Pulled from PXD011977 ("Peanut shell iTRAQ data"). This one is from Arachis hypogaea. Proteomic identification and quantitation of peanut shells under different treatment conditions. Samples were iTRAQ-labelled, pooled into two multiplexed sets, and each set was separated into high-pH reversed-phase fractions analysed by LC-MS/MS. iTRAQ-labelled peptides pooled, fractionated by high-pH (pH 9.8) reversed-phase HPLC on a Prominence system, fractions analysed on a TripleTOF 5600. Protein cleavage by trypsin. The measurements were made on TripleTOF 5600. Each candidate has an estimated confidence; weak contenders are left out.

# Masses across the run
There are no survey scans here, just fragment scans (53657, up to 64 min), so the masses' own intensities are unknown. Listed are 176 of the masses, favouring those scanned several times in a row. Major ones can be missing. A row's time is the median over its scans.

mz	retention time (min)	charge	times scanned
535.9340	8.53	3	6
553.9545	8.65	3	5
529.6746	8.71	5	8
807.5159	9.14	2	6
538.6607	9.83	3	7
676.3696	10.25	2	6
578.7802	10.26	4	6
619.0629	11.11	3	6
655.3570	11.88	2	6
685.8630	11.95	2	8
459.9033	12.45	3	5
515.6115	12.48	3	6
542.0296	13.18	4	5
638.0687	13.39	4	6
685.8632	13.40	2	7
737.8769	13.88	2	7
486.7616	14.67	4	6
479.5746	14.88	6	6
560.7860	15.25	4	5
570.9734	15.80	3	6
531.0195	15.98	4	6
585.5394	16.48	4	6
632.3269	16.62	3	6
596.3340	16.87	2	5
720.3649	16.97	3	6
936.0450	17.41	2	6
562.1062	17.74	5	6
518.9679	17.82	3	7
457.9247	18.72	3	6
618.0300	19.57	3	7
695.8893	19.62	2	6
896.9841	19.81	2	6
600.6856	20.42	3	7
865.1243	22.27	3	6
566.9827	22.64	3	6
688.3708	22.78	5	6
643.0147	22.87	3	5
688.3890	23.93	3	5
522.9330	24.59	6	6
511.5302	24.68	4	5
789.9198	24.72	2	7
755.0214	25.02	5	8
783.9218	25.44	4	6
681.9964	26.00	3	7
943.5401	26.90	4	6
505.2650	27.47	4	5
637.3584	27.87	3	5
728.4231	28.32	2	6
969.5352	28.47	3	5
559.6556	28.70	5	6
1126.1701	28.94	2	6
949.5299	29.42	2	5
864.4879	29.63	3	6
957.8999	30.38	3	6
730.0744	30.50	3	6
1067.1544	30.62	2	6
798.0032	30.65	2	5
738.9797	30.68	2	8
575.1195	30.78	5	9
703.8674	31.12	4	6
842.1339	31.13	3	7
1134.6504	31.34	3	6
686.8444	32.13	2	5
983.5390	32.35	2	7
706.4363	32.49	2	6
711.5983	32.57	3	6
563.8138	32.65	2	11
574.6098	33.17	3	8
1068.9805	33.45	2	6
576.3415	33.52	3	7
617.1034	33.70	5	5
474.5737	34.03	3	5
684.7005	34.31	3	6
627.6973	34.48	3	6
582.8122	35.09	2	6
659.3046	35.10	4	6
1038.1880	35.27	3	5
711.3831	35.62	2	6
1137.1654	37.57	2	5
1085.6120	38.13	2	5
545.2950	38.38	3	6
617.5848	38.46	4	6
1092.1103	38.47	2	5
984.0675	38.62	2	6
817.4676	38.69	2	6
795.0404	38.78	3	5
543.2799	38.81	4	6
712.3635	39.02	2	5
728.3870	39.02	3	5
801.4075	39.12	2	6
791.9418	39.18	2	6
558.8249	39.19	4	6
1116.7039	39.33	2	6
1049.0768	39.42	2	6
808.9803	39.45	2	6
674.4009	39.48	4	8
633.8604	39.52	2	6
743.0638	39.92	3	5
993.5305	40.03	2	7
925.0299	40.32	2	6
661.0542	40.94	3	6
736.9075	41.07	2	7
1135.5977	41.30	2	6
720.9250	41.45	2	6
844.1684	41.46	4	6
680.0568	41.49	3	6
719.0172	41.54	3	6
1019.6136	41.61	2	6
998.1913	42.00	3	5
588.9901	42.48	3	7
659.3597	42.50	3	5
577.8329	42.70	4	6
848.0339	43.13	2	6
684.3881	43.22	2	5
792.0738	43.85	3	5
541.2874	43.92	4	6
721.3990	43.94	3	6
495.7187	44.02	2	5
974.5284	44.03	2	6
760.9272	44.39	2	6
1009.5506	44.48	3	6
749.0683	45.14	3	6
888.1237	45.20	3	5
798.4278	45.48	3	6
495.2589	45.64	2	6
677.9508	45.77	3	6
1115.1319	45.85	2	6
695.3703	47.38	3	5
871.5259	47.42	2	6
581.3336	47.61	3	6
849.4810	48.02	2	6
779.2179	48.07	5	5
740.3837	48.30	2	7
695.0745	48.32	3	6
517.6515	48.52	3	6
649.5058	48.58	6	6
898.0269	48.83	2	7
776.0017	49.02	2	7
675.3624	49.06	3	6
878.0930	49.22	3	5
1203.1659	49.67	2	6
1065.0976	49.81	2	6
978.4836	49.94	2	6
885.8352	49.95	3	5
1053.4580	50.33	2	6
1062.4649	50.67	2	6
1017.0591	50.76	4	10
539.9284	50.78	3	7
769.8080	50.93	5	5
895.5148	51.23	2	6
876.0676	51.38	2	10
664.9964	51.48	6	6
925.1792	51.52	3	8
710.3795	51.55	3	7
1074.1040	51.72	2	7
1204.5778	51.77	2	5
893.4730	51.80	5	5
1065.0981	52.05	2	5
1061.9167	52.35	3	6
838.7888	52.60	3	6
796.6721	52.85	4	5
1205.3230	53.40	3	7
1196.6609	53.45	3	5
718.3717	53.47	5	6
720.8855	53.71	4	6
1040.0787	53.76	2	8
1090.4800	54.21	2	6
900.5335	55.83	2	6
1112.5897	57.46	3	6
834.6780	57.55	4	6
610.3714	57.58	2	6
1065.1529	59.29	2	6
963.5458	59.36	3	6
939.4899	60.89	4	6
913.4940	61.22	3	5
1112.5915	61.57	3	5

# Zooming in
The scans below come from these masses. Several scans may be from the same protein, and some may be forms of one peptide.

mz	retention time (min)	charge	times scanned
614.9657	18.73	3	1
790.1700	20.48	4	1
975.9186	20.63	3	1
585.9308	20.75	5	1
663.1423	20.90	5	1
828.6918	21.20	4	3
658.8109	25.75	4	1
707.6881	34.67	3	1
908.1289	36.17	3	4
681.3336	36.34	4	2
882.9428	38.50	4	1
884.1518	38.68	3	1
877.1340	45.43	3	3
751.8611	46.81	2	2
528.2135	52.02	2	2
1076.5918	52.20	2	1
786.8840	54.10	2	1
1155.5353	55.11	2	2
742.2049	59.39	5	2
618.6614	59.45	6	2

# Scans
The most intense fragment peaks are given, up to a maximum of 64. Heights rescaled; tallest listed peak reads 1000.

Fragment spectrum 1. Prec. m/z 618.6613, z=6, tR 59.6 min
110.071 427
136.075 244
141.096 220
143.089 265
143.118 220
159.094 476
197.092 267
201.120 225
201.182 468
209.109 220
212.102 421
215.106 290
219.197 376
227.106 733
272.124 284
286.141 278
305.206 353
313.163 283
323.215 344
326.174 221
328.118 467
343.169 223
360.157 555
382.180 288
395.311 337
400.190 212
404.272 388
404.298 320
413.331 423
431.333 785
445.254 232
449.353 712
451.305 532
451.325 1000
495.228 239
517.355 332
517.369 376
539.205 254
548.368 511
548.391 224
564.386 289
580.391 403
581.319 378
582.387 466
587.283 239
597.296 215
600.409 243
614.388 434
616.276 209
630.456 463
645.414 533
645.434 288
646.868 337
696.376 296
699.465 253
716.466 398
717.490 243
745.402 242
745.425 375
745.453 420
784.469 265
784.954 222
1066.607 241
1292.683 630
Assignment: [iTRAQ8plex]-VLLSIC[Carbamidomethyl]SLLTDPNPDDPLM[Oxidation]PEIAHMYK[iTRAQ8plex] (strong)
Source protein: a variant or close relative of UBC core domain-containing protein (Ahy_B01g051582, A0A445AMH7)
Marked peaks:
451.325,y1+ +K[iTRAQ8plex]
614.388,y2+ +Y
745.425,y3+ +M
1066.607,y6+ +IAH
1292.683,y8+ +PE
646.868,y8++
517.369,b2+ +[iTRAQ8plex]-VL
630.456,b3+ +L
717.490,b4+ +S
699.465,b4-H2O+
326.174,int. DPL
328.118,int. PDD
110.071,immonium H
136.075,immonium Y

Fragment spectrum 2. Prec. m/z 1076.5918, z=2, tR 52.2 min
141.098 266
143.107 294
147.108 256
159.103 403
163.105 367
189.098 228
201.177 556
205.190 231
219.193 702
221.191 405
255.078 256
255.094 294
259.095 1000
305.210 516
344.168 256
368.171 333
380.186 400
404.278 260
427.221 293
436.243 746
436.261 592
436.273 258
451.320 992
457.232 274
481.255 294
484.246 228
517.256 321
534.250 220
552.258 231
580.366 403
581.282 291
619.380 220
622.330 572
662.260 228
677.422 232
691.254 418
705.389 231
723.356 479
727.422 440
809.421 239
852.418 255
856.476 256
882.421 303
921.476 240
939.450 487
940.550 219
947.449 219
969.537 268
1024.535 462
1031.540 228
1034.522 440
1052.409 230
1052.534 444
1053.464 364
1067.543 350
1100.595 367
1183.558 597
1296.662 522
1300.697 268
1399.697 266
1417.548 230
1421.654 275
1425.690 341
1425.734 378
Assignment: [iTRAQ8plex]-MWTESIMLEFEK[iTRAQ8plex] (very strong)
Source protein: Protein ROOT HAIR DEFECTIVE 3 homolog (Ahy_B04g069788, A0A444ZDK8)
Marked peaks:
451.320,y1+ +K[iTRAQ8plex]
580.366,y2+ +E
727.422,y3+ +F
856.476,y4+ +E
969.537,y5+ +L
1100.595,y6+ +M
1300.697,y8+ +SI
436.261,b1+ +[iTRAQ8plex]-M
622.330,b2+ +W
852.418,b4+ +TE
939.450,b5+ +S
1052.534,b6+ +I
1183.558,b7+ +M
1296.662,b8+ +L
1425.690,b9+ +E
1034.522,b6-H2O+
1024.535,a6+
1067.543,prec-H2O++
305.210,whole tag

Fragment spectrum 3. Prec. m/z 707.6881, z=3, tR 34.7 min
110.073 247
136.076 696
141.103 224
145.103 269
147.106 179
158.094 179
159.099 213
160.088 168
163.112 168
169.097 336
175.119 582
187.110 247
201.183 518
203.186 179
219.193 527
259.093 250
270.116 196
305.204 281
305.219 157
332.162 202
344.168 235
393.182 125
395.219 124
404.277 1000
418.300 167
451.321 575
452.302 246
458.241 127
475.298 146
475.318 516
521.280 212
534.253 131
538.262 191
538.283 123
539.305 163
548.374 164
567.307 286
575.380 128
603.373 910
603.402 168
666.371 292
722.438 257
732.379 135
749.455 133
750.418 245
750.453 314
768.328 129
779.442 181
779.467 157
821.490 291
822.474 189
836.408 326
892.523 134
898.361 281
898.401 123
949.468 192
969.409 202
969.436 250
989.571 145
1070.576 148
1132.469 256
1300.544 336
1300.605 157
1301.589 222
Assignment: [iTRAQ8plex]-VAQFAPAYAMNDEFSR (very strong)
Source protein: Vesicle-associated membrane protein (Ahy_B03g068664, A0A445AAF2)
Marked peaks:
175.119,y1+ +R
538.262,y4+ +EFS
898.361,y7+ +MND
969.409,y8+ +A
1132.469,y9+ +Y
1300.544,y11+ +PA
404.277,b1+ +[iTRAQ8plex]-V
475.318,b2+ +A
603.373,b3+ +Q
750.453,b4+ +F
821.490,b5+ +A
989.571,b7+ +PA
158.094,y1-NH3+
575.380,a3+
332.162,int. PAY
136.076,immonium Y

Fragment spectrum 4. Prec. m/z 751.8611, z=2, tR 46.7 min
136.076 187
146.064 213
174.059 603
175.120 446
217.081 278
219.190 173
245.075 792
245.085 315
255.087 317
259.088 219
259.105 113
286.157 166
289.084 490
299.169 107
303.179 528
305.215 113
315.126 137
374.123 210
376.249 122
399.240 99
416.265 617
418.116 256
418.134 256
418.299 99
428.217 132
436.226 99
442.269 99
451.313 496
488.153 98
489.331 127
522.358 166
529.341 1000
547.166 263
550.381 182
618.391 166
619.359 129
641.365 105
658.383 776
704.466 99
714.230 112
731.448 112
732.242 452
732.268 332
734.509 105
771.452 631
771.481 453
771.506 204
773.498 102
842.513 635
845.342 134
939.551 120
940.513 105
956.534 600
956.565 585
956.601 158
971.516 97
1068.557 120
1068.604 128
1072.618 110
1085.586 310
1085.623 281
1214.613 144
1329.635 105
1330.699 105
Assignment: [Acetyl]-MDEENALELLQR (very strong)
Source protein: MHD1 domain-containing protein (Ahy_B08g089972, A0A444XZA6)
Marked peaks:
175.120,y1+ +R
303.179,y2+ +Q
416.265,y3+ +L
529.341,y4+ +L
658.383,y5+ +E
771.481,y6+ +L
842.513,y7+ +A
956.565,y8+ +N
1085.586,y9+ +E
174.059,b1+ +[Acetyl]-M
289.084,b2+ +D
418.134,b3+ +E
547.166,b4+ +E
732.242,b6+ +NA
845.342,b7+ +L
286.157,y2-NH3+
399.240,y3-NH3+
641.365,y5-NH3+
1068.557,y9-NH3+
714.230,b6-H2O+
146.064,a1+
374.123,int. DEE
428.217,int. ENAL

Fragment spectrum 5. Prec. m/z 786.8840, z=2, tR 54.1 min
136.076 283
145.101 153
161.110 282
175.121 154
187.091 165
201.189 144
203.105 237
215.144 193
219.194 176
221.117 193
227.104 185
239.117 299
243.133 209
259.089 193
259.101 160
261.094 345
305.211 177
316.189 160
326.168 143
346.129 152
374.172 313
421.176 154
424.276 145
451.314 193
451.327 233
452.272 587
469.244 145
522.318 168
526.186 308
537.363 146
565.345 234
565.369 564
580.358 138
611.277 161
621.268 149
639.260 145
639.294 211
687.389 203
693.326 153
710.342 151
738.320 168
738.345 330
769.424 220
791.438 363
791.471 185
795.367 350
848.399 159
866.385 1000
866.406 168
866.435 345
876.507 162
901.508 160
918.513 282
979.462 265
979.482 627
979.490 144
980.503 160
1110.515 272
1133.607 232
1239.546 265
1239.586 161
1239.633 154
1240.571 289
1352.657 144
Assignment: THDGDIVGAIMELTT (very strong)
Source protein: NAC-A/B domain-containing protein (Ahy_B10g103956, A0A444X4F5)
Marked peaks:
221.117,y2+ +TT
239.117,b2+ +TH
526.186,b5+ +DGD
639.260,b6+ +I
738.345,b7+ +V
795.367,b8+ +G
866.406,b9+ +A
979.482,b10+ +I
1110.515,b11+ +M
1239.586,b12+ +E
1352.657,b13+ +L
203.105,y2-H2O+
316.189,y3-H2O+
621.268,b6-H2O+
848.399,b9-H2O+
611.277,b12-H2O++

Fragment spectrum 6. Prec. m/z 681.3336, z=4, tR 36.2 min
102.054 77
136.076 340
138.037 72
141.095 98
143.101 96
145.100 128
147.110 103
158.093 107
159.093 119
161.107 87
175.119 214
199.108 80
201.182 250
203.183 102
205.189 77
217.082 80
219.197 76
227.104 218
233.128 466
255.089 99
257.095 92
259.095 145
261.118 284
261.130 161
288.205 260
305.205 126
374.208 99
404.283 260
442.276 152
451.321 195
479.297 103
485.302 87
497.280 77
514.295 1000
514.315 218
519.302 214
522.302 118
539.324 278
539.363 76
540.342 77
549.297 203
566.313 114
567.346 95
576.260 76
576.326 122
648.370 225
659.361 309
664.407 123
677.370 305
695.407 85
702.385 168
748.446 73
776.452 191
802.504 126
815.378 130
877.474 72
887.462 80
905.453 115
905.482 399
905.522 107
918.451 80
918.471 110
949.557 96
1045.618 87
Assignment: [iTRAQ8plex]-VDGTVEIPYISDENAGEDPELR (strong)
Source protein: Activator of Hsp90 ATPase AHSA1-like N-terminal domain-containing protein (Ahy_B06g080137, A0A444YH54)
Marked peaks:
175.119,y1+ +R
288.205,y2+ +L
514.295,y4+ +PE
815.378,y7+ +GED
404.283,b1+ +[iTRAQ8plex]-V
519.302,b2+ +D
576.326,b3+ +G
677.370,b4+ +T
776.452,b5+ +V
905.482,b6+ +E
158.093,y1-NH3+
497.280,y4-NH3+
659.361,b4-H2O+
887.462,b6-H2O+
748.446,a5+
374.208,int. IPY
576.260,int. PYISD
102.054,immonium E
136.076,immonium Y

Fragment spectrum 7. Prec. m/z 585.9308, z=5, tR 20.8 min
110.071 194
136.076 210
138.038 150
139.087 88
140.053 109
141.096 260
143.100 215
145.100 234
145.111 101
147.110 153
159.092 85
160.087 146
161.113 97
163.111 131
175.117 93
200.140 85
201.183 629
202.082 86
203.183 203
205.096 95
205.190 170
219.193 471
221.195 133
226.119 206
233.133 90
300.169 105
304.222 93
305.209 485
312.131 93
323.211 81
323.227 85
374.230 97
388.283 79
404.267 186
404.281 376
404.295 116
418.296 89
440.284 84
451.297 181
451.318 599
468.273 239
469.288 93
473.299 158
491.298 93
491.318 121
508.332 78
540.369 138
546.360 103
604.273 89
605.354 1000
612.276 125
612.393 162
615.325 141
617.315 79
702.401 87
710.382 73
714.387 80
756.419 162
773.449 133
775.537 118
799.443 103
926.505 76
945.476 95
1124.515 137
Assignment: [iTRAQ8plex]-VSNPAGGQSNILFGEAPVK[iTRAQ8plex]K[iTRAQ8plex] (strong)
Source protein: DUF4057 domain-containing protein (Ahy_A10g050278, A0A445B915)
Marked peaks:
451.318,y1+ +K[iTRAQ8plex]
540.369,y4++ +PVK[iTRAQ8plex]
404.281,b1+ +[iTRAQ8plex]-V
491.318,b2+ +S
605.354,b3+ +N
702.401,b4+ +P
773.449,b5+ +A
473.299,b2-H2O+
756.419,b5-NH3+
226.119,int. PAG

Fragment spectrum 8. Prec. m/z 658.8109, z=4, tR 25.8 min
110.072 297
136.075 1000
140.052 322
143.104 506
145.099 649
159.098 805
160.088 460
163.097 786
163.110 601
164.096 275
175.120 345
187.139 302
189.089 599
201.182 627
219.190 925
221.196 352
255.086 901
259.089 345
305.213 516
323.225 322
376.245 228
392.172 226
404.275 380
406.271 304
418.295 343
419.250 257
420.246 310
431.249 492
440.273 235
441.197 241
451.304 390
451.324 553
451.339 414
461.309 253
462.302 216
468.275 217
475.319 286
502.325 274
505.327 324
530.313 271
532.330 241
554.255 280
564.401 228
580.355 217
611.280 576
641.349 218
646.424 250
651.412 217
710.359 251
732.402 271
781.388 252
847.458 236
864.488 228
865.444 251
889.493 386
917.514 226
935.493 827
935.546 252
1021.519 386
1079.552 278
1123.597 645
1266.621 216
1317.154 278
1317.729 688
Assignment: not identified

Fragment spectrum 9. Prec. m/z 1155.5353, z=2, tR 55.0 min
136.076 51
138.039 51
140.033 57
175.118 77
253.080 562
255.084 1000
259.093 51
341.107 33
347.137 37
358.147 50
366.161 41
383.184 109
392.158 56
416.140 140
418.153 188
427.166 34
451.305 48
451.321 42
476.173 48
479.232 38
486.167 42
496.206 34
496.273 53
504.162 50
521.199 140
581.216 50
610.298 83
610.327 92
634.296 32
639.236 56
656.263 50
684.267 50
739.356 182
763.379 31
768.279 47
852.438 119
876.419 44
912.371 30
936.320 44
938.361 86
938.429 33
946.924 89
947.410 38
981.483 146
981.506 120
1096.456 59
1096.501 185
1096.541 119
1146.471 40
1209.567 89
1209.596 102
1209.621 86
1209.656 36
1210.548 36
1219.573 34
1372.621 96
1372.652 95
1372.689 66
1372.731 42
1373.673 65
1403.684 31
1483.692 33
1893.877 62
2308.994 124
Assignment: unidentified

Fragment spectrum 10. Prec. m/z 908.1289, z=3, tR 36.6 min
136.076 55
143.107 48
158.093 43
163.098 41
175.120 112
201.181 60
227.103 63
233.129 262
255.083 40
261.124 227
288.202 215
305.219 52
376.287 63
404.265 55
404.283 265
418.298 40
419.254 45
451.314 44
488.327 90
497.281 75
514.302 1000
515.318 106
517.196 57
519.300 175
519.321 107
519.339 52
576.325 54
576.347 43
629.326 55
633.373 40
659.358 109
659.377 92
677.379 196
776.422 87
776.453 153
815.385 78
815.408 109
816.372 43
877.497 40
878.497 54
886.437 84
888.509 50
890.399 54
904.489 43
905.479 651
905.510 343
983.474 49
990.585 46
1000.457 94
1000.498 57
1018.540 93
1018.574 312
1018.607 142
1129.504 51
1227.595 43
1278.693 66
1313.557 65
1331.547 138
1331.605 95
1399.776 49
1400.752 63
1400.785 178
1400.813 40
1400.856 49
Same neutral mass as scan 6, in a different charge state and at about the same time. Shared peaks include scan 6's b3+, b4+, b5+, b6+, y1+, y2+, y4+ and y7+.
Assignment: [iTRAQ8plex]-VDGTVEIPYISDENAGEDPELR (very strong)
Source protein: Activator of Hsp90 ATPase AHSA1-like N-terminal domain-containing protein (Ahy_B06g080137, A0A444YH54)
Marked peaks:
175.120,y1+ +R
288.202,y2+ +L
514.302,y4+ +PE
629.326,y5+ +D
815.385,y7+ +GE
886.437,y8+ +A
1000.457,y9+ +N
1129.504,y10+ +E
1331.547,y12+ +SD
404.283,b1+ +[iTRAQ8plex]-V
519.300,b2+ +D
576.325,b3+ +G
677.379,b4+ +T
776.453,b5+ +V
905.479,b6+ +E
1018.574,b7+ +I
1278.693,b9+ +PY
158.093,y1-NH3+
497.281,y4-NH3+
1313.557,y12-H2O+
659.358,b4-H2O+
376.287,a1+
877.497,a6+
990.585,a7+
227.103,int. PE
233.129,int. PY-CO
261.124,int. PY
136.076,immonium Y

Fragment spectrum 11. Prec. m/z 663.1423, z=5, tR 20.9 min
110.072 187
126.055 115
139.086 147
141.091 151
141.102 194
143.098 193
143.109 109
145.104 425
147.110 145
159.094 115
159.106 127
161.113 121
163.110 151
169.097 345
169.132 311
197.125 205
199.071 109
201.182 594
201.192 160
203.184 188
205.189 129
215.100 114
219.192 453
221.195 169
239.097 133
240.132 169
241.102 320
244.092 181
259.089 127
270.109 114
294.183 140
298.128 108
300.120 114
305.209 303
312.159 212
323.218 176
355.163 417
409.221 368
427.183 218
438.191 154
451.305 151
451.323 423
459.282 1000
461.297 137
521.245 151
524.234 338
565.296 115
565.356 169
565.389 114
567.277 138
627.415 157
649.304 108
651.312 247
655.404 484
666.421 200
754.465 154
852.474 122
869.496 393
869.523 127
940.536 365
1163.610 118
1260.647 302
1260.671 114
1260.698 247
Assignment: [iTRAQ8plex]-PGPVVDAPAADTTADQQLPPVDDATNK[iTRAQ8plex] (strong)
Source protein: NAC-A/B domain-containing protein (Ahy_B10g103956, A0A444X4F5)
Marked peaks:
451.323,y1+ +K[iTRAQ8plex]
565.356,y2+ +N
852.474,y5+ +DAT
1163.610,y8+ +PVD
1260.671,y9+ +P
459.282,b2+ +[iTRAQ8plex]-PG
655.404,b4+ +PV
754.465,b5+ +V
869.496,b6+ +D
940.536,b7+ +A
240.132,int. APA
427.183,int. PVDD
524.234,int. PPVDD
305.209,whole tag

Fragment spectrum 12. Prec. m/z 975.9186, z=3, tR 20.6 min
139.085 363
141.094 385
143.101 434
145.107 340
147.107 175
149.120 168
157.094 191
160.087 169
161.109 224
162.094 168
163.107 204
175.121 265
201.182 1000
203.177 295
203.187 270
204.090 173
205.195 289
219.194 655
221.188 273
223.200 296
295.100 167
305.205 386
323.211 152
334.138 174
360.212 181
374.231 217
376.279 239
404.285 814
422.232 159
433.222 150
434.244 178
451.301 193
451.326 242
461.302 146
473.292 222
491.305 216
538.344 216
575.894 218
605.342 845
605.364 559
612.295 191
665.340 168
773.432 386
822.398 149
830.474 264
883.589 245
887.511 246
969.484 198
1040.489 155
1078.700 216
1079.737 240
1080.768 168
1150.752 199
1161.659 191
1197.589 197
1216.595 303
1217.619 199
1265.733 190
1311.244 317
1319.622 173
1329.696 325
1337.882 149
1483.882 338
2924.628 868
Same neutral mass as scan 7, in a different charge state and at about the same time. Recurring here: scan 7's b1+, b2+, b3+, b5+ and y1+.
Assignment: [iTRAQ8plex]-VSNPAGGQSNILFGEAPVK[iTRAQ8plex]K[iTRAQ8plex] (very strong)
Source protein: DUF4057 domain-containing protein (Ahy_A10g050278, A0A445B915)
Marked peaks:
451.326,y1+ +K[iTRAQ8plex]
1079.737,y4+ +PVK[iTRAQ8plex]
575.894,y5++ +A
1483.882,y8+ +FGE
404.285,b1+ +[iTRAQ8plex]-V
491.305,b2+ +S
605.364,b3+ +N
773.432,b5+ +PA
830.474,b6+ +G
1329.696,b11+
376.279,a1+
334.138,int. FGE

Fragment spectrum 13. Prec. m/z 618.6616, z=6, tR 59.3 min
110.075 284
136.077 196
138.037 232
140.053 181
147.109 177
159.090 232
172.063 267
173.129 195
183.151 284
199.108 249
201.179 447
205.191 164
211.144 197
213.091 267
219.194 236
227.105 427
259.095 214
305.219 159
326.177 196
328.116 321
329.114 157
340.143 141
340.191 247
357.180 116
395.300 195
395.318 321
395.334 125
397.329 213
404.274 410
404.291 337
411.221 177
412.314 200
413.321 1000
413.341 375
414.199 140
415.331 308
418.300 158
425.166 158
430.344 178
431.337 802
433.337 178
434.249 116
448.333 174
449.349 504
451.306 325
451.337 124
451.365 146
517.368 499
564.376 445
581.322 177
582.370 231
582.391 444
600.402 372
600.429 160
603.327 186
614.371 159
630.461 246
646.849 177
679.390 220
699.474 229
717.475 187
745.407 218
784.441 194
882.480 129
Same precursor as scan 1 and at about the same time. The peaks in common include scan 1's b2+, b3+ and b4+.
Assignment: [iTRAQ8plex]-VLLSIC[Carbamidomethyl]SLLTDPNPDDPLM[Oxidation]PEIAHMYK[iTRAQ8plex] (strong)
Source protein: a variant or close relative of UBC core domain-containing protein (Ahy_B01g051582, A0A445AMH7)
Marked peaks:
614.371,y2+ +YK[iTRAQ8plex]
745.407,y3+ +M
882.480,y4+ +H
646.849,y8++
404.274,b1+ +[iTRAQ8plex]-V
517.368,b2+ +L
630.461,b3+ +L
717.475,b4+ +S
699.474,b4-H2O+
136.077,immonium Y

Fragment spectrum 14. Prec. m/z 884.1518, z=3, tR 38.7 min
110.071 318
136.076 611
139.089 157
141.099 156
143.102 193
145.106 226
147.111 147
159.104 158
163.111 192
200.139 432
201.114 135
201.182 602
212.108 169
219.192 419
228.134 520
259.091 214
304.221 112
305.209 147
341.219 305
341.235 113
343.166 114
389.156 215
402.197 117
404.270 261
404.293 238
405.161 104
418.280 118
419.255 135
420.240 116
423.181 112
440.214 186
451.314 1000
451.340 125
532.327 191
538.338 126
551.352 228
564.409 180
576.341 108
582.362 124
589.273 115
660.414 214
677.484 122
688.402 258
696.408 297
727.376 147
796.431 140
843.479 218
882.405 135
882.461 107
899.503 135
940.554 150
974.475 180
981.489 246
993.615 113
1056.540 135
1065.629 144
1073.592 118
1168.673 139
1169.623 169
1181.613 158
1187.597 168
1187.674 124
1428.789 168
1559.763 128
Assignment: [iTRAQ8plex]-VFHPNINSN[Deamidated]GSIC[Carbamidomethyl]LDILK[iTRAQ8plex] (weak); alternatively [iTRAQ8plex]-VFHPNINSNGSIC[Carbamidomethyl]LDILK[iTRAQ8plex] with an M+1 precursor (very weak); alternatively [iTRAQ8plex]-VFHPNIN[Deamidated]SNGSIC[Carbamidomethyl]LDILK[iTRAQ8plex] (very weak)
Source protein: UBC core domain-containing protein (Ahy_B01g051582, A0A445AMH7), if the peptide is right
Marked peaks, taking the likeliest candidate:
451.314,y1+ +K[iTRAQ8plex]
564.409,y2+ +L
677.484,y3+ +I
1065.629,y6+ +C[Carbamidomethyl]LD
551.352,b2+ +[iTRAQ8plex]-VF
688.402,b3+ +H
899.503,b5+ +PN
882.461,b5-NH3+
660.414,a3+
110.071,immonium H

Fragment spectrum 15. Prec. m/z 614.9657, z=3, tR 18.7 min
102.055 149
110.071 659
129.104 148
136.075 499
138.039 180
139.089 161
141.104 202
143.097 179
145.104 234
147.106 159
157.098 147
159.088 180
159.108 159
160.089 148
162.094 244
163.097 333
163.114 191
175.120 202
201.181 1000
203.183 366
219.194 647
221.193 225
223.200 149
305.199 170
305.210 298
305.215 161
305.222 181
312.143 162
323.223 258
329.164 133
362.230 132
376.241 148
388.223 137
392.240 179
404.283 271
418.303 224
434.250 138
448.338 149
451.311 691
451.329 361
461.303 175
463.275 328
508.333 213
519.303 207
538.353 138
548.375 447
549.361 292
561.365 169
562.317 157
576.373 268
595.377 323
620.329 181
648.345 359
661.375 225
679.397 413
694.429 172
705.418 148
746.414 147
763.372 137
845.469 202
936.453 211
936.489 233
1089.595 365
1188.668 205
Assignment: [iTRAQ8plex]-VDEFVEGSGSGSGGVR (strong)
Source protein: BSD domain-containing protein (Ahy_A02g005150, A0A445E5Z1)
Marked peaks:
175.120,y1+ +R
763.372,y9+
404.283,b1+ +[iTRAQ8plex]-V
519.303,b2+ +D
102.055,immonium E
305.215,whole tag

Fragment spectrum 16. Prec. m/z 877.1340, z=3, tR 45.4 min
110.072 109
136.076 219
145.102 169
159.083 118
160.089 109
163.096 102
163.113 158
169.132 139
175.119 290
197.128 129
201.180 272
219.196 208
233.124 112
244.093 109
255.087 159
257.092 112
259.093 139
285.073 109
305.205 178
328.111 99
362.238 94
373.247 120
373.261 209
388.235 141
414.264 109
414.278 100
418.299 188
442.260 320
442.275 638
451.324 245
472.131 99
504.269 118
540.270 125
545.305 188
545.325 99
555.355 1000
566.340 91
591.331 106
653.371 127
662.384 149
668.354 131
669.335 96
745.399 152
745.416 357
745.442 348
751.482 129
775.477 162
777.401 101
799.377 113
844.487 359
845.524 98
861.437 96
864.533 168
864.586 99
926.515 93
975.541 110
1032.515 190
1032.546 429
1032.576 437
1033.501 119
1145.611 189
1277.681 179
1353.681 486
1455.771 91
Assignment: [iTRAQ8plex]-SGAAAIEQLSEALSASSVSDK[iTRAQ8plex] (strong); alternatively [iTRAQ8plex]-HIPVINDDSGMIGMVSIGDVVR with an M+1 precursor (very weak)
Source protein: Spermatogenesis-associated protein 20-like TRX domain-containing protein (Ahy_A06g027015, A0A445CMH1)
Marked peaks, taking the likeliest candidate:
451.324,y1+ +K[iTRAQ8plex]
566.340,y2+ +D
653.371,y3+ +S
926.515,y6+ +SSV
591.331,b4+
662.384,b5+ +A
775.477,b6+ +I
1032.576,b8+ +EQ
975.541,y16-H2O++

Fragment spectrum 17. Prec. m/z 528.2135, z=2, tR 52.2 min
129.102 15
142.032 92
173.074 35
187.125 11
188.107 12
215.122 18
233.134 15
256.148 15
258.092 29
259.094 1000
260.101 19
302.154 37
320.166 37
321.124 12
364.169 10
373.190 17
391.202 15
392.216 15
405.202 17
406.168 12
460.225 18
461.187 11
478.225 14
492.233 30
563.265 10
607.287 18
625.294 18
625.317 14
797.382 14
Assignment: none found

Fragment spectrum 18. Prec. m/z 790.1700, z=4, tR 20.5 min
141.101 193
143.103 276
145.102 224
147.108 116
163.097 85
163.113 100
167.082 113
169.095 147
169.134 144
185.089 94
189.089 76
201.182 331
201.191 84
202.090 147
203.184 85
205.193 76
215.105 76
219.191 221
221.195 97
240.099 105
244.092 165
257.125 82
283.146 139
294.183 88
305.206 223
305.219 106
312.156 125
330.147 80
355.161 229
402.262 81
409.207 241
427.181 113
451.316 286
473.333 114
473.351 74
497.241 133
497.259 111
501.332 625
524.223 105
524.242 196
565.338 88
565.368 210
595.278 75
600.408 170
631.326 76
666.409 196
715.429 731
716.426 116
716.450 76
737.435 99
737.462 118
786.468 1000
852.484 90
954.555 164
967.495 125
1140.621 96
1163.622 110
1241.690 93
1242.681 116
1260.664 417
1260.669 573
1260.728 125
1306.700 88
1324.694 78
Compared with scan 11, the neutral mass is about 154.02 Da lighter. Recurring here: scan 11's y1+, y2+, y5+, y8+ and y9+.
Assignment: [iTRAQ8plex]-PVVDAPAADTTADQQLPPVDDATNK[iTRAQ8plex] (very strong)
Source protein: NAC-A/B domain-containing protein (Ahy_B10g103956, A0A444X4F5)
Marked peaks:
451.316,y1+ +K[iTRAQ8plex]
565.368,y2+ +N
666.409,y3+ +T
737.435,y4+ +A
852.484,y5+ +D
967.495,y6+ +D
1163.622,y8+ +PV
1260.669,y9+ +P
402.262,b1+ +[iTRAQ8plex]-P
501.332,b2+ +V
600.408,b3+ +V
715.429,b4+ +D
786.468,b5+ +A
954.555,b7+ +PA
1140.621,b9+ +AD
1241.690,b10+ +T
1242.681,y9-H2O+
1324.694,b11-H2O+
473.333,a2+
141.101,int. AP-CO
169.095,int. AP
215.105,int. VD
244.092,int. DQ
257.125,int. QQ
294.183,int. PPV
312.156,int. PVD
355.161,int. DAPA
409.207,int. PPVD
427.181,int. PVDD
716.426,b4+ isotope

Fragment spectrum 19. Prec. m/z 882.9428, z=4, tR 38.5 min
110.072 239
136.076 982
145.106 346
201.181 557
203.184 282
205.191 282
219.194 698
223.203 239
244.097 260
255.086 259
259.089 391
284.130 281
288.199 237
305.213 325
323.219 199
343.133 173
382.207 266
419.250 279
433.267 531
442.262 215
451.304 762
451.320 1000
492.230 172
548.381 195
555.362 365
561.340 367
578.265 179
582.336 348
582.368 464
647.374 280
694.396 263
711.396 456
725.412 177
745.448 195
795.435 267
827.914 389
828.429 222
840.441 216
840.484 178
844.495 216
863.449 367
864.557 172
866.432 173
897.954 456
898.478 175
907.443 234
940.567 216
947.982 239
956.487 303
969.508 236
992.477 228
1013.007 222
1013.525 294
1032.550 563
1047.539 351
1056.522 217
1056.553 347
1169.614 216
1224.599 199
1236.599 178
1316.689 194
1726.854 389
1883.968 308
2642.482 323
Assignment: [iTRAQ8plex]-QQYAFNIFSHNASVLSNGYNEEEMK[iTRAQ8plex] (very strong)
Source protein: aspartate-semialdehyde dehydrogenase (Ahy_A03g010781, A0A445DNJ6)
Marked peaks:
451.320,y1+ +K[iTRAQ8plex]
582.368,y2+ +M
711.396,y3+ +E
840.441,y4+ +E
433.267,b1+ +[iTRAQ8plex]-Q
561.340,b2+ +Q
795.435,b4+ +YA
1056.553,b6+ +FN
1169.614,b7+ +I
1316.689,b8+ +F
827.914,b11++ +SHN
863.449,b12++ +A
956.487,b14++ +SV
897.954,b13-H2O++
947.982,b14-NH3++
1047.539,b16-H2O++
110.072,immonium H
136.076,immonium Y
305.213,whole tag

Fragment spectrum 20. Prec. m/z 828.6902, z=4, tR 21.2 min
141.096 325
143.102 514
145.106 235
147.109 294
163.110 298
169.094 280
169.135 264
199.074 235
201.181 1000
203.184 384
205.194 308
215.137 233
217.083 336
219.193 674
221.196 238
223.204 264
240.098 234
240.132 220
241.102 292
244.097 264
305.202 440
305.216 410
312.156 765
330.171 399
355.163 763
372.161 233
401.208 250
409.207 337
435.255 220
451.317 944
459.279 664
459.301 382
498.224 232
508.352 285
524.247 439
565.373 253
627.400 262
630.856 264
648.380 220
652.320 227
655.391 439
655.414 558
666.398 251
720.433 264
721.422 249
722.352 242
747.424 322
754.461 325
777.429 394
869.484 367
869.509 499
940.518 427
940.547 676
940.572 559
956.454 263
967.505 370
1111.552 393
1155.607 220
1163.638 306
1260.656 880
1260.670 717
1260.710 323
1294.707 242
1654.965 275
Same neutral mass as scan 11, at another charge and at about the same time. Shared peaks include that scan's b2+, b4+, b6+, b7+, y1+ and y9+.
Assignment: [iTRAQ8plex]-PGPVVDAPAADTTADQQLPPVDDATNK[iTRAQ8plex] (strong)
Source protein: NAC-A/B domain-containing protein (Ahy_B10g103956, A0A444X4F5)
Marked peaks:
451.317,y1+ +K[iTRAQ8plex]
565.373,y2+ +N
666.398,y3+ +T
967.505,y6+ +DDA
1163.638,y8+ +PV
1260.670,y9+ +P
630.856,y9++
459.279,b2+ +[iTRAQ8plex]-PG
655.414,b4+ +PV
869.509,b6+ +VD
940.547,b7+ +A
1294.707,b11+
720.433,y4-NH3+
312.156,int. PVD
355.163,int. DAPA
498.224,int. PVDDA
305.216,whole tag

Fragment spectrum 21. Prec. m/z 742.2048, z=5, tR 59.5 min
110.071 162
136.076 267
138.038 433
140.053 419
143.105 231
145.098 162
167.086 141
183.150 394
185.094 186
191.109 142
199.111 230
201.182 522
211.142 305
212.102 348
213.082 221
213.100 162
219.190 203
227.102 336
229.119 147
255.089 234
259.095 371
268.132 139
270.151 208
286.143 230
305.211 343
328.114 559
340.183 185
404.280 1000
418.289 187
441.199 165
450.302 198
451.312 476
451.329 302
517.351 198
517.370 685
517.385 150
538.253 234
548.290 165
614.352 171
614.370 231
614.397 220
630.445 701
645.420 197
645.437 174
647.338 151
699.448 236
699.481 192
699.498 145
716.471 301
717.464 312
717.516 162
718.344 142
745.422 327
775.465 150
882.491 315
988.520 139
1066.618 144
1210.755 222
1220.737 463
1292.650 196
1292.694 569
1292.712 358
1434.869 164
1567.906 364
The same neutral mass as scan 13, in a different charge state and at about the same time. Recurring here: that scan's b1+, b2+, b3+, y2+, y3+ and y4+.
Assignment: [iTRAQ8plex]-VLLSIC[Carbamidomethyl]SLLTDPNPDDPLM[Oxidation]PEIAHMYK[iTRAQ8plex] (strong)
Source protein: a variant or close relative of UBC core domain-containing protein (Ahy_B01g051582, A0A445AMH7)
Marked peaks:
451.312,y1+ +K[iTRAQ8plex]
614.370,y2+ +Y
745.422,y3+ +M
882.491,y4+ +H
1066.618,y6+ +IA
1292.694,y8+ +PE
404.280,b1+ +[iTRAQ8plex]-V
517.370,b2+ +L
630.445,b3+ +L
699.481,b4-H2O+
328.114,int. PDD
441.199,int. DDPL
538.253,int. PDDPL
110.071,immonium H
136.076,immonium Y
305.211,whole tag

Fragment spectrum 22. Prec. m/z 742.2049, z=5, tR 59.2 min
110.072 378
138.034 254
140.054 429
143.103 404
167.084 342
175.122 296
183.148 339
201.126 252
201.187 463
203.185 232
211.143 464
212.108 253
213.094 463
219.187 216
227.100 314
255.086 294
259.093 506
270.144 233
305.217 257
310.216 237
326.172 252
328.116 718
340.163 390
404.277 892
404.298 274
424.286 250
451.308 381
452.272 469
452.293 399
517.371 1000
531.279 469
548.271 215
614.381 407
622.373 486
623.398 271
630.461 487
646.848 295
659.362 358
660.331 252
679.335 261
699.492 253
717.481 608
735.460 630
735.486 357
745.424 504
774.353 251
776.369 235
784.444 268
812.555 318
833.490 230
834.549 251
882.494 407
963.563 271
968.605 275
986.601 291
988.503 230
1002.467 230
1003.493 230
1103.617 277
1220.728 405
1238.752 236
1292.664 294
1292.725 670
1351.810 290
The same precursor as scan 21 and at about the same time. The peaks in common include that scan's b1+, b2+, y2+, y3+ and y4+.
Assignment: [iTRAQ8plex]-VLLSIC[Carbamidomethyl]SLLTDPNPDDPLM[Oxidation]PEIAHMYK[iTRAQ8plex] (strong)
Source protein: a variant or close relative of UBC core domain-containing protein (Ahy_B01g051582, A0A445AMH7)
Marked peaks:
614.381,y2+ +YK[iTRAQ8plex]
745.424,y3+ +M
882.494,y4+ +H
646.848,y8++
404.277,b1+ +[iTRAQ8plex]-V
517.371,b2+ +L
630.461,b3+ +L
717.481,b4+ +S
812.555,b5-H2O+
326.172,int. DPL
328.116,int. PDD
110.072,immonium H

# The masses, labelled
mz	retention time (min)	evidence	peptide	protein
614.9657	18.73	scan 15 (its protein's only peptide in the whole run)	[iTRAQ8plex]-VDEFVEGSGSGSGGVR	BSD domain-containing protein (A0A445E5Z1) (rests on one peptide)
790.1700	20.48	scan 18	[iTRAQ8plex]-PVVDAPAADTTADQQLPPVDDATNK[iTRAQ8plex]	NAC-A/B domain-containing protein (A0A444X4F5)
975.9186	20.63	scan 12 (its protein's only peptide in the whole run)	[iTRAQ8plex]-VSNPAGGQSNILFGEAPVK[iTRAQ8plex]K[iTRAQ8plex]	DUF4057 domain-containing protein (A0A445B915) (rests on one peptide)
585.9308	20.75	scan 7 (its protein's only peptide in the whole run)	[iTRAQ8plex]-VSNPAGGQSNILFGEAPVK[iTRAQ8plex]K[iTRAQ8plex]	DUF4057 domain-containing protein (A0A445B915) (rests on one peptide)
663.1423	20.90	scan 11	[iTRAQ8plex]-PGPVVDAPAADTTADQQLPPVDDATNK[iTRAQ8plex]	NAC-A/B domain-containing protein (A0A444X4F5)
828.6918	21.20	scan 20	[iTRAQ8plex]-PGPVVDAPAADTTADQQLPPVDDATNK[iTRAQ8plex]	NAC-A/B domain-containing protein (A0A444X4F5)
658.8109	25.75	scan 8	unknown	-
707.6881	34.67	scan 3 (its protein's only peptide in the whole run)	[iTRAQ8plex]-VAQFAPAYAMNDEFSR	Vesicle-associated membrane protein (A0A445AAF2) (rests on one peptide)
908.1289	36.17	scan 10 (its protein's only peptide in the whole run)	[iTRAQ8plex]-VDGTVEIPYISDENAGEDPELR	Activator of Hsp90 ATPase AHSA1-like N-terminal domain-containing protein (A0A444YH54) (rests on one peptide)
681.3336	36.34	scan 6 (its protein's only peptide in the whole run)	[iTRAQ8plex]-VDGTVEIPYISDENAGEDPELR	Activator of Hsp90 ATPase AHSA1-like N-terminal domain-containing protein (A0A444YH54) (rests on one peptide)
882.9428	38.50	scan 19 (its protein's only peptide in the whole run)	[iTRAQ8plex]-QQYAFNIFSHNASVLSNGYNEEEMK[iTRAQ8plex]	aspartate-semialdehyde dehydrogenase (A0A445DNJ6) (rests on one peptide)
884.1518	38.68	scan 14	[iTRAQ8plex]-VFHPNINSN[Deamidated]GSIC[Carbamidomethyl]LDILK[iTRAQ8plex] (uncertain)	UBC core domain-containing protein (A0A445AMH7), if the peptide is right
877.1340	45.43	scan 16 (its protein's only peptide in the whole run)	[iTRAQ8plex]-SGAAAIEQLSEALSASSVSDK[iTRAQ8plex]	Spermatogenesis-associated protein 20-like TRX domain-containing protein (A0A445CMH1) (rests on one peptide)
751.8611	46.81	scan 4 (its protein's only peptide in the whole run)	[Acetyl]-MDEENALELLQR	MHD1 domain-containing protein (A0A444XZA6) (rests on one peptide)
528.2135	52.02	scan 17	unknown	-
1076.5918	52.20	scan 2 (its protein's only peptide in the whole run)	[iTRAQ8plex]-MWTESIMLEFEK[iTRAQ8plex]	Protein ROOT HAIR DEFECTIVE 3 homolog (A0A444ZDK8) (rests on one peptide)
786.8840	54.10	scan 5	THDGDIVGAIMELTT	NAC-A/B domain-containing protein (A0A444X4F5)
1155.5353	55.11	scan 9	unknown	-
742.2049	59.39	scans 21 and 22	[iTRAQ8plex]-VLLSIC[Carbamidomethyl]SLLTDPNPDDPLM[Oxidation]PEIAHMYK[iTRAQ8plex]	a variant or close relative of UBC core domain-containing protein (A0A445AMH7)
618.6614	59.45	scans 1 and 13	[iTRAQ8plex]-VLLSIC[Carbamidomethyl]SLLTDPNPDDPLM[Oxidation]PEIAHMYK[iTRAQ8plex]	a variant or close relative of UBC core domain-containing protein (A0A445AMH7)

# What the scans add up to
- Scans 5, 11, 18 and 20: 3 peptides of NAC-A/B domain-containing protein (Ahy_B10g103956, A0A444X4F5). These scans cover residues 3-29 and 213-227 of its 227 residues.